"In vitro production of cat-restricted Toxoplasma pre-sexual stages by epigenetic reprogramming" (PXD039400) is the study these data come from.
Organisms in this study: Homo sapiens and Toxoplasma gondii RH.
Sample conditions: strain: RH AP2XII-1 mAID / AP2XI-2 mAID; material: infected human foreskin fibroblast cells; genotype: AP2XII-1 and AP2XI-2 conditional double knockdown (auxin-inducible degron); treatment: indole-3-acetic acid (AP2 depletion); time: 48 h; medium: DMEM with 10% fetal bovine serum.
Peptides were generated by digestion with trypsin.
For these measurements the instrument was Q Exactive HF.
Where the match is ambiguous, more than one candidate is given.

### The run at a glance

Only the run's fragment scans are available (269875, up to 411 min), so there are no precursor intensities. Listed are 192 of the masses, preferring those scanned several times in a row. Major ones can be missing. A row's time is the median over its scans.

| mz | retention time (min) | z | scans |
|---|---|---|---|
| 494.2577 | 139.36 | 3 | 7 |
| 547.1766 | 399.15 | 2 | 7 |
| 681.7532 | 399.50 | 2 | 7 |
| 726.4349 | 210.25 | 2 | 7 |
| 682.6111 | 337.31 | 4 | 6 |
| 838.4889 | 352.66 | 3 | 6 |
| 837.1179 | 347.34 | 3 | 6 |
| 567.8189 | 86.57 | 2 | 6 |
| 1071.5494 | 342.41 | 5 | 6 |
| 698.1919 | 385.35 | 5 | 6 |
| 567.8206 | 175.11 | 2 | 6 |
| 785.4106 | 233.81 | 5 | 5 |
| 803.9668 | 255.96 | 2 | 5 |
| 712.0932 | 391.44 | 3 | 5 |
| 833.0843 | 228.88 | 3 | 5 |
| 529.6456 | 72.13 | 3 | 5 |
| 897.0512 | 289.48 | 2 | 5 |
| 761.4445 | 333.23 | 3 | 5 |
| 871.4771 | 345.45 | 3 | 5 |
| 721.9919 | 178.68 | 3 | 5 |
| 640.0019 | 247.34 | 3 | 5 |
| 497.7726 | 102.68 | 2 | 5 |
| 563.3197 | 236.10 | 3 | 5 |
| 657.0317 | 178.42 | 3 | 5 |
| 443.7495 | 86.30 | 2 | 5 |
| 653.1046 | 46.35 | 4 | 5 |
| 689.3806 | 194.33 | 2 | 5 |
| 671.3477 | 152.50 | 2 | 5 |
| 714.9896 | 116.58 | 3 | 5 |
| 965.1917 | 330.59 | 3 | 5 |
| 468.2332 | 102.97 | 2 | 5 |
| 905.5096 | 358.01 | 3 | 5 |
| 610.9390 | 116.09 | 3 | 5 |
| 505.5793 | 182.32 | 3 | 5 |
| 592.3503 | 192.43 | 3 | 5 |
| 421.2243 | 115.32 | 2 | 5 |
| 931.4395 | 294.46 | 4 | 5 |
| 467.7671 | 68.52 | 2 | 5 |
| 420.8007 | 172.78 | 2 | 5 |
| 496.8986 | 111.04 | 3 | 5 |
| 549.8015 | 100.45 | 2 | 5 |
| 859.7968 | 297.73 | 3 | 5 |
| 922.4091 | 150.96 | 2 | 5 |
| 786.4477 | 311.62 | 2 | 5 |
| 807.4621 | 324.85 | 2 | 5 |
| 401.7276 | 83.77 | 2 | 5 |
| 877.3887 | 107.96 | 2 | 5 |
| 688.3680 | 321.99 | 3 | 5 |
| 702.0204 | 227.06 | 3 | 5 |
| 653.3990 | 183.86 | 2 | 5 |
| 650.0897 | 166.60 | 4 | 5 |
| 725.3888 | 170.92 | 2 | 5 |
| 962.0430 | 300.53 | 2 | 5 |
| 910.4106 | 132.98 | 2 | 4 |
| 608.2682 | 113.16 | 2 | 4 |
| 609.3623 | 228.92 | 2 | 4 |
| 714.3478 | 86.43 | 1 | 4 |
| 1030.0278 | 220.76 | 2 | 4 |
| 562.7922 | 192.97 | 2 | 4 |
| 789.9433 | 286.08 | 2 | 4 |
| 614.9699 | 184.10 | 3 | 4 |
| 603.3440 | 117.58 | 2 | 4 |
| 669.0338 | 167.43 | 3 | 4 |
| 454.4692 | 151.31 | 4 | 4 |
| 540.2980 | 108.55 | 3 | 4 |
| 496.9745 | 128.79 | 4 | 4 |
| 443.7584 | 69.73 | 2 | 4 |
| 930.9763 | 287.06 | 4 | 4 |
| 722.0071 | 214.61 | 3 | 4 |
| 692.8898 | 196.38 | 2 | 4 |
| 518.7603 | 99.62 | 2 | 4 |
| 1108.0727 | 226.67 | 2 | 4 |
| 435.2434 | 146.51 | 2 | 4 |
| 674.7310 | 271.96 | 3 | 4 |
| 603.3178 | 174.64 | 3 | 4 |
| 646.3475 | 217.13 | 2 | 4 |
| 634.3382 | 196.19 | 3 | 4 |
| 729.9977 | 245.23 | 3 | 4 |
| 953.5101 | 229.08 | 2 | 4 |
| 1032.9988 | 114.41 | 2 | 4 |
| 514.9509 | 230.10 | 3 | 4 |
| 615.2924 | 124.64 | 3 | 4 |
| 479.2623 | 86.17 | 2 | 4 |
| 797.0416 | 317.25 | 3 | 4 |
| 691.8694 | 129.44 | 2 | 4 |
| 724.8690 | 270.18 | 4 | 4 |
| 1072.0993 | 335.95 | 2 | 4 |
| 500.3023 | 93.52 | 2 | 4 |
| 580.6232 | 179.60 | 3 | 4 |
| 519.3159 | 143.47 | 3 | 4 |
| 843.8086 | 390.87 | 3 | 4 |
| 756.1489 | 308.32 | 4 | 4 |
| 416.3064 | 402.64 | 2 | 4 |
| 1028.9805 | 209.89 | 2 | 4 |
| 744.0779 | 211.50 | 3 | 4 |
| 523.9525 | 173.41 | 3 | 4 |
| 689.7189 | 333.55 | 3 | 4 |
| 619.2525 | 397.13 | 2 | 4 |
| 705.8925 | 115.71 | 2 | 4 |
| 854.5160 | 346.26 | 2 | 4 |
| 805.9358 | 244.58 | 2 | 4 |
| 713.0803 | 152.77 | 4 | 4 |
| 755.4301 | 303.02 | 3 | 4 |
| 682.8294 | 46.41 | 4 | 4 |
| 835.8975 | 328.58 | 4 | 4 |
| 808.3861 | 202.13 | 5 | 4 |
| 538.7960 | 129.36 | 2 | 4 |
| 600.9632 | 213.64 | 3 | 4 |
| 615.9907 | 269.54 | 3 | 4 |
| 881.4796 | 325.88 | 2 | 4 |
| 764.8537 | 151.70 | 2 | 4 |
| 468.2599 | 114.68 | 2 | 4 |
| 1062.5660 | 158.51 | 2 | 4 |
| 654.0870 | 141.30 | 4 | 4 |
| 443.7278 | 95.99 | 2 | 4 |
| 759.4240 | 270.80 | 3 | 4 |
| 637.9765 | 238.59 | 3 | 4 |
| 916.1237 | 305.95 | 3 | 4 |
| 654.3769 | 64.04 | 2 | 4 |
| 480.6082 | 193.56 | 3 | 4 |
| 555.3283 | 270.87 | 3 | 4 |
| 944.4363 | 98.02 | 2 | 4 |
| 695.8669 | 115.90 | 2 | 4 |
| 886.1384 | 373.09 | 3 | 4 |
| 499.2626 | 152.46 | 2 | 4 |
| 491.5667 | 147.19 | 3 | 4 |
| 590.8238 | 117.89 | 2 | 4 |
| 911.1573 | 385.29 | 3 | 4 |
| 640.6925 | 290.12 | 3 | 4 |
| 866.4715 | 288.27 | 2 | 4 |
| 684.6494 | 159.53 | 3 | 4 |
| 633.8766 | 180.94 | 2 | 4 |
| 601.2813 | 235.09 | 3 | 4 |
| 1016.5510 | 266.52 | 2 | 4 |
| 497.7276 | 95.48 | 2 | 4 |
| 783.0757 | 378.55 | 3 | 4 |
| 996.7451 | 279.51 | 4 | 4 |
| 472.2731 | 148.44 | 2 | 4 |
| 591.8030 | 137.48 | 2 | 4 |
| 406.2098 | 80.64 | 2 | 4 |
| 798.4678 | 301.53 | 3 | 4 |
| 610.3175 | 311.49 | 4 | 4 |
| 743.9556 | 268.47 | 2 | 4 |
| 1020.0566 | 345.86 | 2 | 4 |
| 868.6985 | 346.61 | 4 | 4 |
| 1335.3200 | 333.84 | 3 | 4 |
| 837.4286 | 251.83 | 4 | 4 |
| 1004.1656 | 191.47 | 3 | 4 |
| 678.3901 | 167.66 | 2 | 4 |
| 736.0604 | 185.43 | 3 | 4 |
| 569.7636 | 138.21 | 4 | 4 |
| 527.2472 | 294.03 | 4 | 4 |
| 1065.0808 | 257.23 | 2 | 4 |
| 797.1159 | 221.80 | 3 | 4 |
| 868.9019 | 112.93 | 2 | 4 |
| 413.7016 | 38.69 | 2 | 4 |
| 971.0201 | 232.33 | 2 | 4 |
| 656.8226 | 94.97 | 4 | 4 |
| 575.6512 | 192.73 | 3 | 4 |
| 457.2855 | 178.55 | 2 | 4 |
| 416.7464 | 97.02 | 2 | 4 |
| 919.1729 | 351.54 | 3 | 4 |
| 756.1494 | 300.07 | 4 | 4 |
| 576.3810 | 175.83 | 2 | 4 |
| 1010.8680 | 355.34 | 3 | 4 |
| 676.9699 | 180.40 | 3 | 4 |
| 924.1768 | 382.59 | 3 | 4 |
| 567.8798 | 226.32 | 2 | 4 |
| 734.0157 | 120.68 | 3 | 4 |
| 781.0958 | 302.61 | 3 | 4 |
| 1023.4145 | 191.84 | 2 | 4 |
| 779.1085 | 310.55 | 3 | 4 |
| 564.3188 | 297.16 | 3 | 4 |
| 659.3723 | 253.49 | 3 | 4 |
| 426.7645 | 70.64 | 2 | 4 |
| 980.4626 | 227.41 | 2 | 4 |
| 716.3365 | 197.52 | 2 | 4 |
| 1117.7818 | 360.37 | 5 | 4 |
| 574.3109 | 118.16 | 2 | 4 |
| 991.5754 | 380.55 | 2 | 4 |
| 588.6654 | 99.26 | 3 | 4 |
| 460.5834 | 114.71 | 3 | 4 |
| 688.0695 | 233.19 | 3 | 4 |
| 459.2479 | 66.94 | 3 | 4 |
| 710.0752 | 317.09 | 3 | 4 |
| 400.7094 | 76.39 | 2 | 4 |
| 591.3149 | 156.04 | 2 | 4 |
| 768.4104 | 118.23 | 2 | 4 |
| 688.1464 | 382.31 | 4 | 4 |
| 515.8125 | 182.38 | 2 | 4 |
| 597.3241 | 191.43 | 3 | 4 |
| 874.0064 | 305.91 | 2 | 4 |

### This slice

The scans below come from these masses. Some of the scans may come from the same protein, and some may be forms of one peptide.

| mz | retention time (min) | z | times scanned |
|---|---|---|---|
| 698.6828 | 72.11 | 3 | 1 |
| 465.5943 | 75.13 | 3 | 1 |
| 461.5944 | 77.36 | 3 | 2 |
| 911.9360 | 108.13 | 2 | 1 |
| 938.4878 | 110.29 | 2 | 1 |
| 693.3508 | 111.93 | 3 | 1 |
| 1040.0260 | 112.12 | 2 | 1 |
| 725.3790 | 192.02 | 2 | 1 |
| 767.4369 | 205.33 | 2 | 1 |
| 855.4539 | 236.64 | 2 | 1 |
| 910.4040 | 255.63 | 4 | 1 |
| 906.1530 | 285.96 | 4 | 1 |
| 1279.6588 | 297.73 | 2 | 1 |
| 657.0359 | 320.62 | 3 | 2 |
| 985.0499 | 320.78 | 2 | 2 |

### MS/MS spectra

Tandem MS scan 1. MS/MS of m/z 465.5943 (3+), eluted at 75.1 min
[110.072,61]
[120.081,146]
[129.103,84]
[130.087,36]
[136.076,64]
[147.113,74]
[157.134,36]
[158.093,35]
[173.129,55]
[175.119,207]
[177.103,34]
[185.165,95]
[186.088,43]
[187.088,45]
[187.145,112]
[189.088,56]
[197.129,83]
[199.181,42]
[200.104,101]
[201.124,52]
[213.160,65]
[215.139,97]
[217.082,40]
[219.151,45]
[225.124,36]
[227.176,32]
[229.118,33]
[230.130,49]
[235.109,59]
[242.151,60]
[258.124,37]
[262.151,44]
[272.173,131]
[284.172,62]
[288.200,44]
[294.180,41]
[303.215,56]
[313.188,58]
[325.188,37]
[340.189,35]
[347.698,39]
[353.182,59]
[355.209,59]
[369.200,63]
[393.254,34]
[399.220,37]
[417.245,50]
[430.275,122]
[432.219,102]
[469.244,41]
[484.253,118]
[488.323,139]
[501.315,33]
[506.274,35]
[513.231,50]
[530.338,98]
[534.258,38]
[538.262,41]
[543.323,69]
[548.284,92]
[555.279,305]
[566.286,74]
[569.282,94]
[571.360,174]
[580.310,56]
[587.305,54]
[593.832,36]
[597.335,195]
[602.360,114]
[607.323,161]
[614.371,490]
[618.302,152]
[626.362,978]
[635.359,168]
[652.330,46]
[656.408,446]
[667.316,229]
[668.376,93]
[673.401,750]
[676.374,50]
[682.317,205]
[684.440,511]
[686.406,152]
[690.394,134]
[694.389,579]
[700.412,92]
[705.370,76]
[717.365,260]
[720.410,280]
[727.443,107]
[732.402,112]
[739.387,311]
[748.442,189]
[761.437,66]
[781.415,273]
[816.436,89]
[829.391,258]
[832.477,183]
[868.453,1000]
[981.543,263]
Marked peaks: y1 (147.113), y2 (284.172), y3 (355.209), y4 (484.253), y5 (597.335), y6 (694.389), y6 2+ (347.698), y7 (781.415), y8 (868.453), y9 (981.543), b2 (200.104), b3 (313.188), y1-H2O (129.103), y1-NH3 (130.087), y5-NH3 (580.310), y6-H2O (676.374), internal-PLE (340.189), internal-PLEAH (548.284), imm(H) (110.072)
Suggested sequence: AQLTISSPLEAHK - firm, 99%
Source protein: Putative splicing factor 3b, subunit 3 (BN1205_024620, B9PGZ9, Toxoplasma gondii)

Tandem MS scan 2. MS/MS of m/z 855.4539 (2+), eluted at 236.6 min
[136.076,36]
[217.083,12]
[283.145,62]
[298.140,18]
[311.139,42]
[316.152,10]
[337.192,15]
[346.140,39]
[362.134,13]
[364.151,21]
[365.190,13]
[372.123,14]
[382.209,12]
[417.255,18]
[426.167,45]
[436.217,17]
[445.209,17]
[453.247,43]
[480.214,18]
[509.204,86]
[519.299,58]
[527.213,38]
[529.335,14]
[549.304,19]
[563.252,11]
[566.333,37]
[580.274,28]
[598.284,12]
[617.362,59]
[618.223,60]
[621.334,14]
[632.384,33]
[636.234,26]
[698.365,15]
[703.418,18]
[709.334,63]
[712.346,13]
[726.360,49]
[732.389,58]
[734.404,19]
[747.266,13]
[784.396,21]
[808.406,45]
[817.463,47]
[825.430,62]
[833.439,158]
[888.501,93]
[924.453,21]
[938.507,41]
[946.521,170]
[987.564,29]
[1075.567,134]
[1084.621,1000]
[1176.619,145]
Marked peaks: y4 (519.299), y5 (632.384), y6 (703.418), y7 (817.463), y8 (888.501), y9 (987.564), y10 (1084.621), b2 (311.139), b3 (426.167), b4 (527.213), b4-H2O (509.204), a2 (283.145), internal-DT (217.083), internal-DTV-H2O (298.140), internal-DTV (316.152), internal-FDT-H2O (346.140), internal-FDT (364.151), internal-PVAN (382.209), internal-PVANA (453.247), internal-PVANAL (566.333), imm(Y) (136.076)
Suggested sequence: YFDTVPVANALC(cam)VLK - firm, 99%
Source protein: Putative splicing factor 3b, subunit 3 (BN1205_024620, B9PGZ9, Toxoplasma gondii)

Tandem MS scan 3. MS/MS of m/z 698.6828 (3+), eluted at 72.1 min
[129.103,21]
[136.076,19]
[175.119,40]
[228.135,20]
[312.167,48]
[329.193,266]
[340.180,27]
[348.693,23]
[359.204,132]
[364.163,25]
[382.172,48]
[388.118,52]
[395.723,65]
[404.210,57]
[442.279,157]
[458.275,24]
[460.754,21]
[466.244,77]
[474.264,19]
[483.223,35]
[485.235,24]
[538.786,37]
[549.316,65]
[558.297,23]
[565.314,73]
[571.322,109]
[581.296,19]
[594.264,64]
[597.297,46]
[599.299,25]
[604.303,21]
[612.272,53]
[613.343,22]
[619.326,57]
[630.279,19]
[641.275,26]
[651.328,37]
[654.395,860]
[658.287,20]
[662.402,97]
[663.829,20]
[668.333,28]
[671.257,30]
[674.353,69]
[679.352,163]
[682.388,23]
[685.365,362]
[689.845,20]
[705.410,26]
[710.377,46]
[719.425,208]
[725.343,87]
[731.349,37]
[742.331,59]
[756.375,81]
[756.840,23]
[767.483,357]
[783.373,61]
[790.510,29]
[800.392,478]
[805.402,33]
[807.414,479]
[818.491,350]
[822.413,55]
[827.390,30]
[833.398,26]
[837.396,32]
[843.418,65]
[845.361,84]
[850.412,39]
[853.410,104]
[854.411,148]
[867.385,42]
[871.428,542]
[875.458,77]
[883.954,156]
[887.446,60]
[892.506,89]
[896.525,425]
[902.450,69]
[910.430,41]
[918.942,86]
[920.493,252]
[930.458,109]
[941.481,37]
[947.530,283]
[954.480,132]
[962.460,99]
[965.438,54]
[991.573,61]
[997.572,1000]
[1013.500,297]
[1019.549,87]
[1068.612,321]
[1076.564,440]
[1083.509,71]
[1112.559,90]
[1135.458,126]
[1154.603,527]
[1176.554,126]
Marked peaks: y1 (175.119), y3 (329.193), y4 (442.279), y5 (571.322), y6 (685.365), y7 (800.392), y8 (871.428), b5 (549.316), b6 (662.402), b7 (719.425), b8 (818.491), b9 (947.530), y3-NH3 (312.167), y6-NH3 (668.333), y7-NH3 (783.373), y8-NH3 (854.411), y10-CH4SO (1083.509), internal-GLG (228.135)
Suggested sequence: ILQHGLGVEEM(ox)ADNELPGR - firm, 99%
Source protein: Putative splicing factor 3b, subunit 3 (BN1205_024620, B9PGZ9, Toxoplasma gondii)
Probably mixed in: RPPDVNQLVM(ox)SSHTEELK, charge 3, m/z 699.36; its peaks: b4 (466.244), b5 (565.314), b6 (679.352), b7 (807.414), y7 (843.418), b8 (920.493), y8 (930.458), y10 (1176.554)

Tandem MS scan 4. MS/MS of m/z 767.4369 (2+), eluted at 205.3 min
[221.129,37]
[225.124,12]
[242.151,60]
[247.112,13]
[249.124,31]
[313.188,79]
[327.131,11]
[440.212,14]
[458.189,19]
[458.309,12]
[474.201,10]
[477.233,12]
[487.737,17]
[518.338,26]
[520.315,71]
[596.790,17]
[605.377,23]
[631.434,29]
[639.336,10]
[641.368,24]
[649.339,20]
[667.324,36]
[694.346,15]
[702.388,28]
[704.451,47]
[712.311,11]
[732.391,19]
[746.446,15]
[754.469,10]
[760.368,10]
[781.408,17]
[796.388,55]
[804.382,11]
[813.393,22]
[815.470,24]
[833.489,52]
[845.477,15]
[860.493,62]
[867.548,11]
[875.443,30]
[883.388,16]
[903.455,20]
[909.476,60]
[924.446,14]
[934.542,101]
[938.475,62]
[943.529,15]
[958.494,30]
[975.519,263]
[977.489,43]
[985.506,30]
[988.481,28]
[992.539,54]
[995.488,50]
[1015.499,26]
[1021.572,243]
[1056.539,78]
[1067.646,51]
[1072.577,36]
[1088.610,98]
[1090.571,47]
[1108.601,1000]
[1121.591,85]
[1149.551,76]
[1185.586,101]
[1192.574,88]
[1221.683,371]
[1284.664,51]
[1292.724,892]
Marked peaks: y4 (458.309), y5 (605.377), y6 (704.451), y7 (833.489), y8 (934.542), y9 (1021.572), y10 (1108.601), y11 (1221.683), y12 (1292.724), b2 (242.151), b3 (313.188), y13-NH3 2+ (702.388), b2-NH3 (225.124), b8-NH3 (813.393), internal-TEVF (477.233)
Suggested sequence: LQAISSTEVFGIIR - firm, 99%
Source protein: Putative splicing factor 3b, subunit 3 (BN1205_024620, B9PGZ9, Toxoplasma gondii)

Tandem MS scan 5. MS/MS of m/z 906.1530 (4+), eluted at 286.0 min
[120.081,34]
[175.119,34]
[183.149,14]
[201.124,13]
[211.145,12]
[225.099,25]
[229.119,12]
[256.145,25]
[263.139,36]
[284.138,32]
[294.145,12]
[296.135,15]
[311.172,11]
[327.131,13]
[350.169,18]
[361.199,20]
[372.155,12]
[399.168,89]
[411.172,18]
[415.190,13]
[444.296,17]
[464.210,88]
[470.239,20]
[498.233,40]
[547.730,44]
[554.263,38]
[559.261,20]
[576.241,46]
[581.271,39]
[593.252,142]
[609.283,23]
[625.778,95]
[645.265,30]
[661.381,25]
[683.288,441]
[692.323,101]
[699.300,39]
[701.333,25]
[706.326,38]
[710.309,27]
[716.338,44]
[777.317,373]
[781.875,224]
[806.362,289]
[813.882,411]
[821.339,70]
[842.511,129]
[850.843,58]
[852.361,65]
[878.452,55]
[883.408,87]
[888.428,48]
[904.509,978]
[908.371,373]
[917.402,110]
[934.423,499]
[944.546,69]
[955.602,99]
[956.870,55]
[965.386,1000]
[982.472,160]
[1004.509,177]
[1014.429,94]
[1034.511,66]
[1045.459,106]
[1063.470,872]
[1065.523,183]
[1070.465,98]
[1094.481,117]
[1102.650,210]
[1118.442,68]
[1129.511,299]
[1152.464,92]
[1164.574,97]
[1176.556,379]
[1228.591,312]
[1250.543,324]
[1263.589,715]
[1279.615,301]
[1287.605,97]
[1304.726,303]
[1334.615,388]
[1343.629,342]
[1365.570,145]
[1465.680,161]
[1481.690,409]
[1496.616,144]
Marked peaks: y1 (175.119), y4 (464.210), y5 (593.252), y6 (692.323), y7 (806.362), y9 (1063.470), y10 (1176.556), y11 (1263.589), y12 (1334.615), y13 (1481.690), b2 (225.099), b3 (296.135), b7 (821.339), b7 2+ (411.172), b8 (934.423), b9 2+ (547.730), b10 2+ (576.241), b11 (1250.543), b11 2+ (625.778), b12 (1365.570), b12 2+ (683.288), b13 (1496.616), b14 2+ (777.317), b15 2+ (850.843), b16 2+ (908.371), b17 2+ (965.386), b19 2+ (1070.465), y8-NH3 (917.402), y9-H2O (1045.459), b17-NH3 2+ (956.870), internal-PL-CO (183.149), internal-SL (201.124), internal-PL (211.145), internal-DL (229.119), internal-DNP (327.131), internal-EQN (372.155), imm(F) (120.081)
Suggested sequence: SHAIC(cam)HDLC(cam)GVDMGFDNPLFASLEQNVESSDR via the M+1 peak - firm, 99%
Source protein: Putative splicing factor 3b, subunit 3 (BN1205_024620, B9PGZ9, Toxoplasma gondii)

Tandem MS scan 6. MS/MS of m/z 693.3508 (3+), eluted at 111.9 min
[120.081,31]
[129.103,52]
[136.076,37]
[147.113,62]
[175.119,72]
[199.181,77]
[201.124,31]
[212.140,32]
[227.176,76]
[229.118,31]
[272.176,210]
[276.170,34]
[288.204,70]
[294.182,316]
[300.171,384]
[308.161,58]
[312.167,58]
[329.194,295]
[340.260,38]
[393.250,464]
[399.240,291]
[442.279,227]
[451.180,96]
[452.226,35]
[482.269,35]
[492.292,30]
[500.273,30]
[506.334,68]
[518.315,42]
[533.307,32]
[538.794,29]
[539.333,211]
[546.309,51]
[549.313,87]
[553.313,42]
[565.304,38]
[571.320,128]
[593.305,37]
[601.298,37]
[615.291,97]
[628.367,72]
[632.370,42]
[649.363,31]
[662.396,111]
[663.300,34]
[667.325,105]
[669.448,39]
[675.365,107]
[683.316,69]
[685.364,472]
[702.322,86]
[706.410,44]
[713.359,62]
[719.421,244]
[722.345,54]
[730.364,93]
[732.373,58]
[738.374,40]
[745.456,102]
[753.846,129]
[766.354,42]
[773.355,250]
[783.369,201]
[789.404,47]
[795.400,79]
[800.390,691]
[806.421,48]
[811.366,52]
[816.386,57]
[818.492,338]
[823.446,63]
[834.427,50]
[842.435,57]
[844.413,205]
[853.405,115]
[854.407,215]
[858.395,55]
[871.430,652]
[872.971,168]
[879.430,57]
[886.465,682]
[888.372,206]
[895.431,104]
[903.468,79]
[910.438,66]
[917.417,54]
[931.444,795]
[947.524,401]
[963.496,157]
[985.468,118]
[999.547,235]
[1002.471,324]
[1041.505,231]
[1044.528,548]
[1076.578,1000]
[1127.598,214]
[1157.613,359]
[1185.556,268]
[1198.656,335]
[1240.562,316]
Compared with scan 3, this peptide measures about 16.00 Da lighter. Shared peaks include that scan's b9, y1, y3, y4, y5, y6, y7 and y8.
Marked peaks: y1 (175.119), y3 (329.194), y4 (442.279), y5 (571.320), y6 (685.364), y7 (800.390), y8 (871.430), y9 (1002.471), b2 (227.176), b4 (492.292), b5 (549.313), b6 (662.396), b7 (719.421), b8 (818.492), b9 (947.524), b10 (1076.578), b10 2+ (538.794), y3-NH3 (312.167), y5-H2O (553.313), y7-NH3 (783.369), y8-NH3 (854.407), a2 (199.181)
Suggested sequence: ILQHGLGVEEMADNELPGR - firm, 99%
Source protein: Putative splicing factor 3b, subunit 3 (BN1205_024620, B9PGZ9, Toxoplasma gondii)

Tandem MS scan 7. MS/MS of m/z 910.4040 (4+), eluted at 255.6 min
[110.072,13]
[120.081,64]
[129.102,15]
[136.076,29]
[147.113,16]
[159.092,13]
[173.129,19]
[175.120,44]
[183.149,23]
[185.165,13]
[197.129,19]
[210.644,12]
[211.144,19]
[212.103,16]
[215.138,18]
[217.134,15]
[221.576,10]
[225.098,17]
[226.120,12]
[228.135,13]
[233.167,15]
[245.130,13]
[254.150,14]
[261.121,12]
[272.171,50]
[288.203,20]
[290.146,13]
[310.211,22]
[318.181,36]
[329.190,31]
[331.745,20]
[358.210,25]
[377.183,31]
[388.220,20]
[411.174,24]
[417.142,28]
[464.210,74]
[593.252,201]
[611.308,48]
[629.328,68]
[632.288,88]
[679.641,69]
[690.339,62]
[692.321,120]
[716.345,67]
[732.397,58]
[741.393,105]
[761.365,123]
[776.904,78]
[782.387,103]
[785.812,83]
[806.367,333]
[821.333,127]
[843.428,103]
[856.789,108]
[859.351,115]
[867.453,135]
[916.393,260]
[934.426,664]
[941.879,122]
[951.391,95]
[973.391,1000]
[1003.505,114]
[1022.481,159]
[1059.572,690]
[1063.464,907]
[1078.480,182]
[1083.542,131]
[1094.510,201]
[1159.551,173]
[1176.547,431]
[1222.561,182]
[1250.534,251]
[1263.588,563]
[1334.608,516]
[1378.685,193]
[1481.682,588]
Marked peaks: y1 (175.120), y2 (290.146), y3 (377.183), y4 (464.210), y5 (593.252), y6 (692.321), y7 (806.367), y9 (1063.464), y10 (1176.547), y11 (1263.588), y11 2+ (632.288), y12 (1334.608), y13 (1481.682), b2 (225.098), b7 (821.333), b7 2+ (411.174), b8 (934.426), b11 (1250.534), b17 2+ (973.391), b8-H2O (916.393), internal-PL-CO (183.149), internal-PL (211.144), internal-NP (212.103), internal-PLF (358.210), imm(H) (110.072), imm(F) (120.081)
Suggested sequence: SHAIC(cam)HDLC(cam)GVDM(ox)GFDNPLFASLEQNVESSDR via the M+2 peak - firm, 98%
Source protein: Putative splicing factor 3b, subunit 3 (BN1205_024620, B9PGZ9, Toxoplasma gondii)

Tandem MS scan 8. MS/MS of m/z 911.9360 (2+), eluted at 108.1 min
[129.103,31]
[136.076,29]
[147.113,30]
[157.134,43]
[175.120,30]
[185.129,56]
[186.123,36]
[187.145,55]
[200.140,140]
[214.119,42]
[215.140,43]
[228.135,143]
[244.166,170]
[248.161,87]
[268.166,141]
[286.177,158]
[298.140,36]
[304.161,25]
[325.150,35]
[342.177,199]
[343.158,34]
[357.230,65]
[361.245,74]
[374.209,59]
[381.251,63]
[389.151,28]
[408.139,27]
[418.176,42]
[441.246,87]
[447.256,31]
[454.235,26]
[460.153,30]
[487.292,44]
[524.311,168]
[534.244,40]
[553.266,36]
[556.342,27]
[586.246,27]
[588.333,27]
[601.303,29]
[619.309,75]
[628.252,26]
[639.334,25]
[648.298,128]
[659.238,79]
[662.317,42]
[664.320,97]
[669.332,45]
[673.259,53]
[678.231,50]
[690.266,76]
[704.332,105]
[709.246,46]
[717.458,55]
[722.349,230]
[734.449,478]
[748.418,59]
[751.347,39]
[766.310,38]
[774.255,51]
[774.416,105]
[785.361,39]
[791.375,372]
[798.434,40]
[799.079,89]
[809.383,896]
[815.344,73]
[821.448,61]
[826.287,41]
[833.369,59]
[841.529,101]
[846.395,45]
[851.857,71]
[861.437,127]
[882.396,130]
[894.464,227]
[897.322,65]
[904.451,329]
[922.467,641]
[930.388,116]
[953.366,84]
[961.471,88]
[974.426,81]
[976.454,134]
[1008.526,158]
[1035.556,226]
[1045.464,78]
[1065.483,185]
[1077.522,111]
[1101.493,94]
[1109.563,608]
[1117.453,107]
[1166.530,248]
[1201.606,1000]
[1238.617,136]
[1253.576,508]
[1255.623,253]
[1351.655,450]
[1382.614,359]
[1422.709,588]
Marked peaks: y1 (147.113), y2 (244.166), y5 (556.342), y7 (774.416), y9 (1065.483), y10 (1166.530), y11 (1253.576), y12 (1382.614), b2 (228.135), b3 (342.177), b4 (441.246), y1-H2O (129.103), y15-NH3 2+ (846.395), b3-NH3 (325.150), b5-NH3 (553.266), a2 (200.140)
Suggested sequence: NINVESTC(cam)MSMQAIPK - good, 90%
Source protein: Putative splicing factor 3b, subunit 3 (BN1205_024620, B9PGZ9, Toxoplasma gondii)
Probably mixed in: AITIANQTNC(cam)PLYITK, charge 2, m/z 910.98; its peaks: b2 (185.129), y2 (248.161), b3 (286.177), y3 (361.245), y4 (524.311), y6 (734.449), y9 (1109.563), y12 (1422.709)

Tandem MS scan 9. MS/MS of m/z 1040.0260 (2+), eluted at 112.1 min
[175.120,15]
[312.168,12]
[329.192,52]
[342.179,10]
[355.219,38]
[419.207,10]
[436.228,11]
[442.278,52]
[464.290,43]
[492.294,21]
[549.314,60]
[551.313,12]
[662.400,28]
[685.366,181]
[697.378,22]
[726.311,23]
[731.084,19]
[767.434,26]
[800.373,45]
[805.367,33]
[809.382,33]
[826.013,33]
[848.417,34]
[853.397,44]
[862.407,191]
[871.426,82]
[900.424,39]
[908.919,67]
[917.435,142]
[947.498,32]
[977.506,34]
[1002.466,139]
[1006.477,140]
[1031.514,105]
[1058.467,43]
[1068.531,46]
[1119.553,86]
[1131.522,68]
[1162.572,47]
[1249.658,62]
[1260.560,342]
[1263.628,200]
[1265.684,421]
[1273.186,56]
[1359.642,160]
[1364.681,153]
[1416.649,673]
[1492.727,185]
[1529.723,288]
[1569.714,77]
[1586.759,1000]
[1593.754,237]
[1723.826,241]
Marked peaks: y1 (175.120), y3 (329.192), y4 (442.278), y6 (685.366), y8 (871.426), y9 (1002.466), y10 (1131.522), y11 (1260.560), y12 (1359.642), y13 (1416.649), y14 (1529.723), y15 (1586.759), y16 (1723.826), y16 2+ (862.407), b4 (492.294), b5 (549.314), b6 (662.400), y3-NH3 (312.168), y15-NH3 (1569.714), y16-H2O 2+ (853.397), y17-H2O 2+ (917.435), internal-LQHG (436.228)
Suggested sequence: ILQHGLGVEEMADNELPGR via the M+1 peak - firm, 99%
Source protein: Putative splicing factor 3b, subunit 3 (BN1205_024620, B9PGZ9, Toxoplasma gondii)

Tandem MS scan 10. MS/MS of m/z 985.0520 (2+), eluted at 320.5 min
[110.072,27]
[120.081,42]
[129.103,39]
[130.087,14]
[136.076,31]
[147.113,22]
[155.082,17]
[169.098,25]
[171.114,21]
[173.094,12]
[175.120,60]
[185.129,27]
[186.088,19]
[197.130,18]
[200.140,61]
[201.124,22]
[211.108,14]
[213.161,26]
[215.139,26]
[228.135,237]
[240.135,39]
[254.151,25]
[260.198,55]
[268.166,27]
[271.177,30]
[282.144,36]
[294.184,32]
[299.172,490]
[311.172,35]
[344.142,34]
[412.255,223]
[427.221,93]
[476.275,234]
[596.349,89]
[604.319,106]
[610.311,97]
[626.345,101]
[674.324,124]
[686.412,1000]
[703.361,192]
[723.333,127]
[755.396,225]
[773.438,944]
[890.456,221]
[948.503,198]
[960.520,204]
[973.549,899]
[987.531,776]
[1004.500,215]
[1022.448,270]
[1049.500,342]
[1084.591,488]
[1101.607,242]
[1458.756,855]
Marked peaks: y1 (147.113), y2 (260.198), y4 (476.275), y6 (686.412), y7 (773.438), y9 (973.549), y10 (1101.607), y13 (1458.756), b2 (228.135), b3 (299.172), b4 (412.255), b6 (626.345), b7 (755.396), y1-H2O (129.103), y1-NH3 (130.087), y10-NH3 (1084.591), b2-NH3 (211.108), b3-NH3 (282.144), a2 (200.140), a3 (271.177), internal-LA (185.129), internal-IT-H2O (197.130), internal-SL (201.124), internal-LV (213.161), internal-IT (215.139), internal-PITD (427.221)
Suggested sequence: NLALVDELQSLSPITDLK - firm, 99%
Source protein: Putative splicing factor 3b, subunit 3 (BN1205_024620, B9PGZ9, Toxoplasma gondii)

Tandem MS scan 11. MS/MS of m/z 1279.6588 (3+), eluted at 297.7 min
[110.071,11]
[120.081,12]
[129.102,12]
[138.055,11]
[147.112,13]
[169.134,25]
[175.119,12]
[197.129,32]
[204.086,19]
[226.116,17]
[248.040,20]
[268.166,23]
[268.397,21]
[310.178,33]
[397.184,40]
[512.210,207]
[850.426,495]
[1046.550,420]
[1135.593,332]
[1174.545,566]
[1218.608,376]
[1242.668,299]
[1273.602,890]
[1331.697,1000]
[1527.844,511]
Marked peaks: y1 (147.112), y2 (310.178), y9 (1174.545), y10 (1273.602), b12 (1218.608), b13 (1331.697), b15 (1527.844), y1-H2O (129.102), b3-H2O (268.166), internal-PV-CO (169.134), internal-PV (197.129), internal-PGGGGA (397.184), imm(H) (110.071), imm(F) (120.081)
Suggested sequence: ATLPVPASAHC(cam)LIPVPGGGGADGPSGLLVC(cam)C(cam)GNFLLYK via the M+1 peak - tentative, 60%
Source protein: Putative splicing factor 3b, subunit 3 (BN1205_024620, B9PGZ9, Toxoplasma gondii), if the peptide is right

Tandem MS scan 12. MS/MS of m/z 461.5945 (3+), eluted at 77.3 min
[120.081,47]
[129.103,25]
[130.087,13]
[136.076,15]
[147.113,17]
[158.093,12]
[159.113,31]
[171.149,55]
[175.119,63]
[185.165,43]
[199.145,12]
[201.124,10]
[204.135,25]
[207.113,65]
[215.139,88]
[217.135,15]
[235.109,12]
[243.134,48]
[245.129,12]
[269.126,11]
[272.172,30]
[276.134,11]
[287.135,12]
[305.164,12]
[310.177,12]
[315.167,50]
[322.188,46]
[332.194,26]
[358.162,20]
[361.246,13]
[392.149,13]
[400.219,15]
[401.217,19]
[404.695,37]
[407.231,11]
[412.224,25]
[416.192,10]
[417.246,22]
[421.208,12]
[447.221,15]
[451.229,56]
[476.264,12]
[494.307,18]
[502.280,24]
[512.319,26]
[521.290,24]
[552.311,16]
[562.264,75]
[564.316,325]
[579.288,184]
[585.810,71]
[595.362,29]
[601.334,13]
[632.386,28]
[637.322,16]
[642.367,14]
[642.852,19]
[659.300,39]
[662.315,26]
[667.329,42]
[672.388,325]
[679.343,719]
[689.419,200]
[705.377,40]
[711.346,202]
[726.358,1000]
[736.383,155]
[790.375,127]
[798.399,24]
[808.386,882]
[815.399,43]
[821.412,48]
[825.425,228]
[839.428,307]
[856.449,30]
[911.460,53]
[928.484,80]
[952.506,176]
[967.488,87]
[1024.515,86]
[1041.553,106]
Marked peaks: y1 (147.113), y2 (204.135), y3 (332.194), y4 (447.221), y6 (659.300), y7 (815.399), y8 (928.484), y9 2+ (521.290), y10 2+ (585.810), y1-H2O (129.103), y1-NH3 (130.087), y3-NH3 (315.167), y8-NH3 (911.460), a2 (185.165)
Suggested sequence: VLELLRPDDQGK - good, 90%
Source protein: Putative splicing factor 3b, subunit 3 (BN1205_024620, B9PGZ9, Toxoplasma gondii)

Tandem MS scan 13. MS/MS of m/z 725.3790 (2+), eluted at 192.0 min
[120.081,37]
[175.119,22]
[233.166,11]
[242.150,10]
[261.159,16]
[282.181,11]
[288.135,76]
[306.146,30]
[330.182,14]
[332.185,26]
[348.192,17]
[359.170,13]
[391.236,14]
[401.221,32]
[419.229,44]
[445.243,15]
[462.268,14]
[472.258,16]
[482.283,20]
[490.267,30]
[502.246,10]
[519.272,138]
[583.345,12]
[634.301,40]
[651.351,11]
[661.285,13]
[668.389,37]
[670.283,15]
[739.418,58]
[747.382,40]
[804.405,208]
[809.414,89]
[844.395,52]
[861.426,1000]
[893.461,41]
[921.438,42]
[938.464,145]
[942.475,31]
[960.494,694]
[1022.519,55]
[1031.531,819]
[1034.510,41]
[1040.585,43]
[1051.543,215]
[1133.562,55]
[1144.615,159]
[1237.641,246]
Marked peaks: y1 (175.119), y4 (519.272), y5 (634.301), y6 (747.382), y7 (804.405), y8 (861.426), y9 (960.494), y10 (1031.531), y11 (1144.615), b3 (306.146), b4 (419.229), b5 (490.267), y4-NH3 (502.246), y8-NH3 (844.395), b3-H2O (288.135), b4-H2O (401.221), b5-H2O (472.258), a4 (391.236), a5 (462.268), internal-FL-CO (233.166), internal-FL (261.159), internal-SFL-H2O (330.182), internal-SFL (348.192), imm(F) (120.081)
Suggested sequence: ASFLAVGGLDNMVR - firm, 99%
Source protein: Putative splicing factor 3b, subunit 3 (BN1205_024620, B9PGZ9, Toxoplasma gondii)
Probably mixed in: TADTGHPQILVTSLASVVAHR, charge 3, m/z 725.06; its peaks: y4 (482.283), y6 (668.389), y7 (739.418), b9 (921.438), y10 (1040.585)

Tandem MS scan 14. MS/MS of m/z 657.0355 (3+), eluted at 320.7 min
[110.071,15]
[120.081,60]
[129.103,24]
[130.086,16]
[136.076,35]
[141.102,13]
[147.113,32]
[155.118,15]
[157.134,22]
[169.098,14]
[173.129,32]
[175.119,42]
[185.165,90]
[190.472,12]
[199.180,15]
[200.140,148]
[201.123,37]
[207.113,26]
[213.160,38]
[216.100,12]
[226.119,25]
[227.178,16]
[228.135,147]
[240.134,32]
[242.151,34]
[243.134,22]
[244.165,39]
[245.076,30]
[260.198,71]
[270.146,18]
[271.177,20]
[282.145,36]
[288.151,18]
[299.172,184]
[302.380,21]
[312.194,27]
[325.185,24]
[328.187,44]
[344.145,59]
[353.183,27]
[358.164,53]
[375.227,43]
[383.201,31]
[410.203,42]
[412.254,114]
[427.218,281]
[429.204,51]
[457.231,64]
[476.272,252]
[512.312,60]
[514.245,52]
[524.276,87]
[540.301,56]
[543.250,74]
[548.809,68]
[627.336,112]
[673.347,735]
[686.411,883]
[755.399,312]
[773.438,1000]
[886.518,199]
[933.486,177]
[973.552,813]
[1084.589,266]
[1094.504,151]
The same neutral mass as scan 10, at another charge and at about the same time. Recurring here: that scan's b4, b7, y1, y2, y4, y6, y7 and y9.
Marked peaks: y1 (147.113), y2 (260.198), y3 (375.227), y4 (476.272), y6 (686.411), y7 (773.438), y8 (886.518), y9 (973.552), b2 (228.135), b3 (299.172), b4 (412.254), b7 (755.399), y1-H2O (129.103), y1-NH3 (130.086), y10-NH3 (1084.589), b3-NH3 (282.145), a2 (200.140), a3 (271.177), internal-SL-CO (173.129), internal-LV-CO (185.165), internal-SL (201.123), internal-LV (213.160), internal-QS (216.100), internal-LQ (242.151), internal-EL (243.134), internal-DE (245.076), internal-PIT (312.194), internal-LVD (328.187), internal-VDE (344.145), internal-DEL (358.164), internal-PITD (427.218), internal-LVDE (457.231), internal-PITDL (540.301)
Suggested sequence: NLALVDELQSLSPITDLK - firm, 99%
Source protein: Putative splicing factor 3b, subunit 3 (BN1205_024620, B9PGZ9, Toxoplasma gondii)

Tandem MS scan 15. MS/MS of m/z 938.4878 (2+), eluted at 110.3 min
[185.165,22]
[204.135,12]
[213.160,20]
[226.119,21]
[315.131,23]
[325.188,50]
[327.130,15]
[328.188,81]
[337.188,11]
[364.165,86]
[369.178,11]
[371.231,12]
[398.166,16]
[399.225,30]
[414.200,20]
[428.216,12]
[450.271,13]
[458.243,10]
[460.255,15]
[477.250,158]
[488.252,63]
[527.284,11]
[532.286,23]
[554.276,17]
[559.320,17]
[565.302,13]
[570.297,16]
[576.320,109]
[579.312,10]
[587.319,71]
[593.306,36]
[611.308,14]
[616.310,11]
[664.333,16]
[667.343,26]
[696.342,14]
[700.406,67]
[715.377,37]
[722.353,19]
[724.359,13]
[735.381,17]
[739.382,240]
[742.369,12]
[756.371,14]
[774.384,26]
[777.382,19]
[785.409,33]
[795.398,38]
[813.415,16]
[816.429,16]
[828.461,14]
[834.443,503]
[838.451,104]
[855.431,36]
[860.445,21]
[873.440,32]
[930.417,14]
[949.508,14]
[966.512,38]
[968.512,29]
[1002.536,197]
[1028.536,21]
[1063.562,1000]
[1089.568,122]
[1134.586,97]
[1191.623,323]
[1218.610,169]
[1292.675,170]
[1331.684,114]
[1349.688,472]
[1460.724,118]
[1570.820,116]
Marked peaks: y2 (204.135), y3 (364.165), y4 (477.250), y5 (576.320), y6 (739.382), y7 (838.451), y8 (966.512), y9 (1063.562), y9 2+ (532.286), y11 (1191.623), y12 (1292.675), y13 (1349.688), b2 (213.160), b3 (328.188), b4 (399.225), b5 (527.284), b8 (742.369), b9 (813.415), y6-NH3 (722.353), y13-H2O (1331.684), y14-NH3 (1460.724), b7-H2O (667.343), b8-H2O (724.359), b9-H2O (795.398), a2 (185.165), a4 (371.231), internal-PQ (226.119), internal-DAQ (315.131), internal-PQV (325.188), internal-LDAQ (428.216), internal-PQVY (488.252), internal-PQVYV (587.319), internal-PQVYVL (700.406)
Suggested sequence: VLDAQGTGAPQVYVLC(cam)GK - firm, 99%
Source protein: Putative splicing factor 3b, subunit 3 (BN1205_024620, B9PGZ9, Toxoplasma gondii)

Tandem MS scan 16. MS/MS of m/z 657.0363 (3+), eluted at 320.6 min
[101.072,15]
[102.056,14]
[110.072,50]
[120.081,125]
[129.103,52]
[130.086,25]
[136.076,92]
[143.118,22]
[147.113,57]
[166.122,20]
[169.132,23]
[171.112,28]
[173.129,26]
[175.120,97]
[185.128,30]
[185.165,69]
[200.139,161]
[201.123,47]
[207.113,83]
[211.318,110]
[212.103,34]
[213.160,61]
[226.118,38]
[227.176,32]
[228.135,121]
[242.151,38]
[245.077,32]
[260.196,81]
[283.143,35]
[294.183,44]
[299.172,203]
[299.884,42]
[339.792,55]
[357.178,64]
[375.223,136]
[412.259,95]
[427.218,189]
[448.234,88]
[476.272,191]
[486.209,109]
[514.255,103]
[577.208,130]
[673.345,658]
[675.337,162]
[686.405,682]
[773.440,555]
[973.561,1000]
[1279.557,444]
The same neutral mass as scan 10, in a different charge state and at about the same time. Recurring here: scan 10's b3, b4, y1, y2, y4, y6, y7 and y9.
Marked peaks: y1 (147.113), y2 (260.196), y3 (375.223), y4 (476.272), y6 (686.405), y7 (773.440), y9 (973.561), b2 (228.135), b3 (299.172), b4 (412.259), y1-H2O (129.103), y1-NH3 (130.086), a2 (200.139), internal-SL-CO (173.129), internal-LA (185.128), internal-LV-CO (185.165), internal-SL (201.123), internal-LV (213.160), internal-LQ (242.151), internal-DE (245.077), internal-PITD (427.218), imm(Q) (101.072), imm(E) (102.056)
Suggested sequence: NLALVDELQSLSPITDLK - firm, 99%
Source protein: Putative splicing factor 3b, subunit 3 (BN1205_024620, B9PGZ9, Toxoplasma gondii)

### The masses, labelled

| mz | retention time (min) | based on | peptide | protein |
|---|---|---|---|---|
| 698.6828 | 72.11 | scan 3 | ILQHGLGVEEM(ox)ADNELPGR | Putative splicing factor 3b, subunit 3 (B9PGZ9) |
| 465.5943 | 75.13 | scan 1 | AQLTISSPLEAHK | Putative splicing factor 3b, subunit 3 (B9PGZ9) |
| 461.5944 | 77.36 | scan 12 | VLELLRPDDQGK | Putative splicing factor 3b, subunit 3 (B9PGZ9) |
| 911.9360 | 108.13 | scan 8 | NINVESTC(cam)MSMQAIPK | Putative splicing factor 3b, subunit 3 (B9PGZ9) |
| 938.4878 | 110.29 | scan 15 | VLDAQGTGAPQVYVLC(cam)GK | Putative splicing factor 3b, subunit 3 (B9PGZ9) |
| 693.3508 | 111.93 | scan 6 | ILQHGLGVEEMADNELPGR | Putative splicing factor 3b, subunit 3 (B9PGZ9) |
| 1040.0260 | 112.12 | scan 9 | ILQHGLGVEEMADNELPGR via the M+1 peak | Putative splicing factor 3b, subunit 3 (B9PGZ9) |
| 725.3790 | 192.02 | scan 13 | ASFLAVGGLDNMVR | Putative splicing factor 3b, subunit 3 (B9PGZ9) |
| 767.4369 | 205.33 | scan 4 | LQAISSTEVFGIIR | Putative splicing factor 3b, subunit 3 (B9PGZ9) |
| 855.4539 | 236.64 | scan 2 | YFDTVPVANALC(cam)VLK | Putative splicing factor 3b, subunit 3 (B9PGZ9) |
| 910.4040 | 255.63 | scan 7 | SHAIC(cam)HDLC(cam)GVDM(ox)GFDNPLFASLEQNVESSDR via the M+2 peak | Putative splicing factor 3b, subunit 3 (B9PGZ9) |
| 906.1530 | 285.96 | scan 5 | SHAIC(cam)HDLC(cam)GVDMGFDNPLFASLEQNVESSDR via the M+1 peak | Putative splicing factor 3b, subunit 3 (B9PGZ9) |
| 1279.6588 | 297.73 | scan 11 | ATLPVPASAHC(cam)LIPVPGGGGADGPSGLLVC(cam)C(cam)GNFLLYK via the M+1 peak (uncertain) | Putative splicing factor 3b, subunit 3 (B9PGZ9), if the peptide is right |
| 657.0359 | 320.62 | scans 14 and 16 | NLALVDELQSLSPITDLK | Putative splicing factor 3b, subunit 3 (B9PGZ9) |
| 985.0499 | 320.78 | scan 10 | NLALVDELQSLSPITDLK | Putative splicing factor 3b, subunit 3 (B9PGZ9) |

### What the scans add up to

- Scans 1, 2, 3, 4, 5, 6, 7, 8, 9, 10, 12, 13, 14, 15 and 16: 10 peptides of Putative splicing factor 3b, subunit 3 (BN1205_024620, B9PGZ9, Toxoplasma gondii). These scans cover residues 38-63, 150-194, 327-341, 392-427, 435-453, 579-594 and 599-612 of its 1233 residues. Scan 11 may belong here too.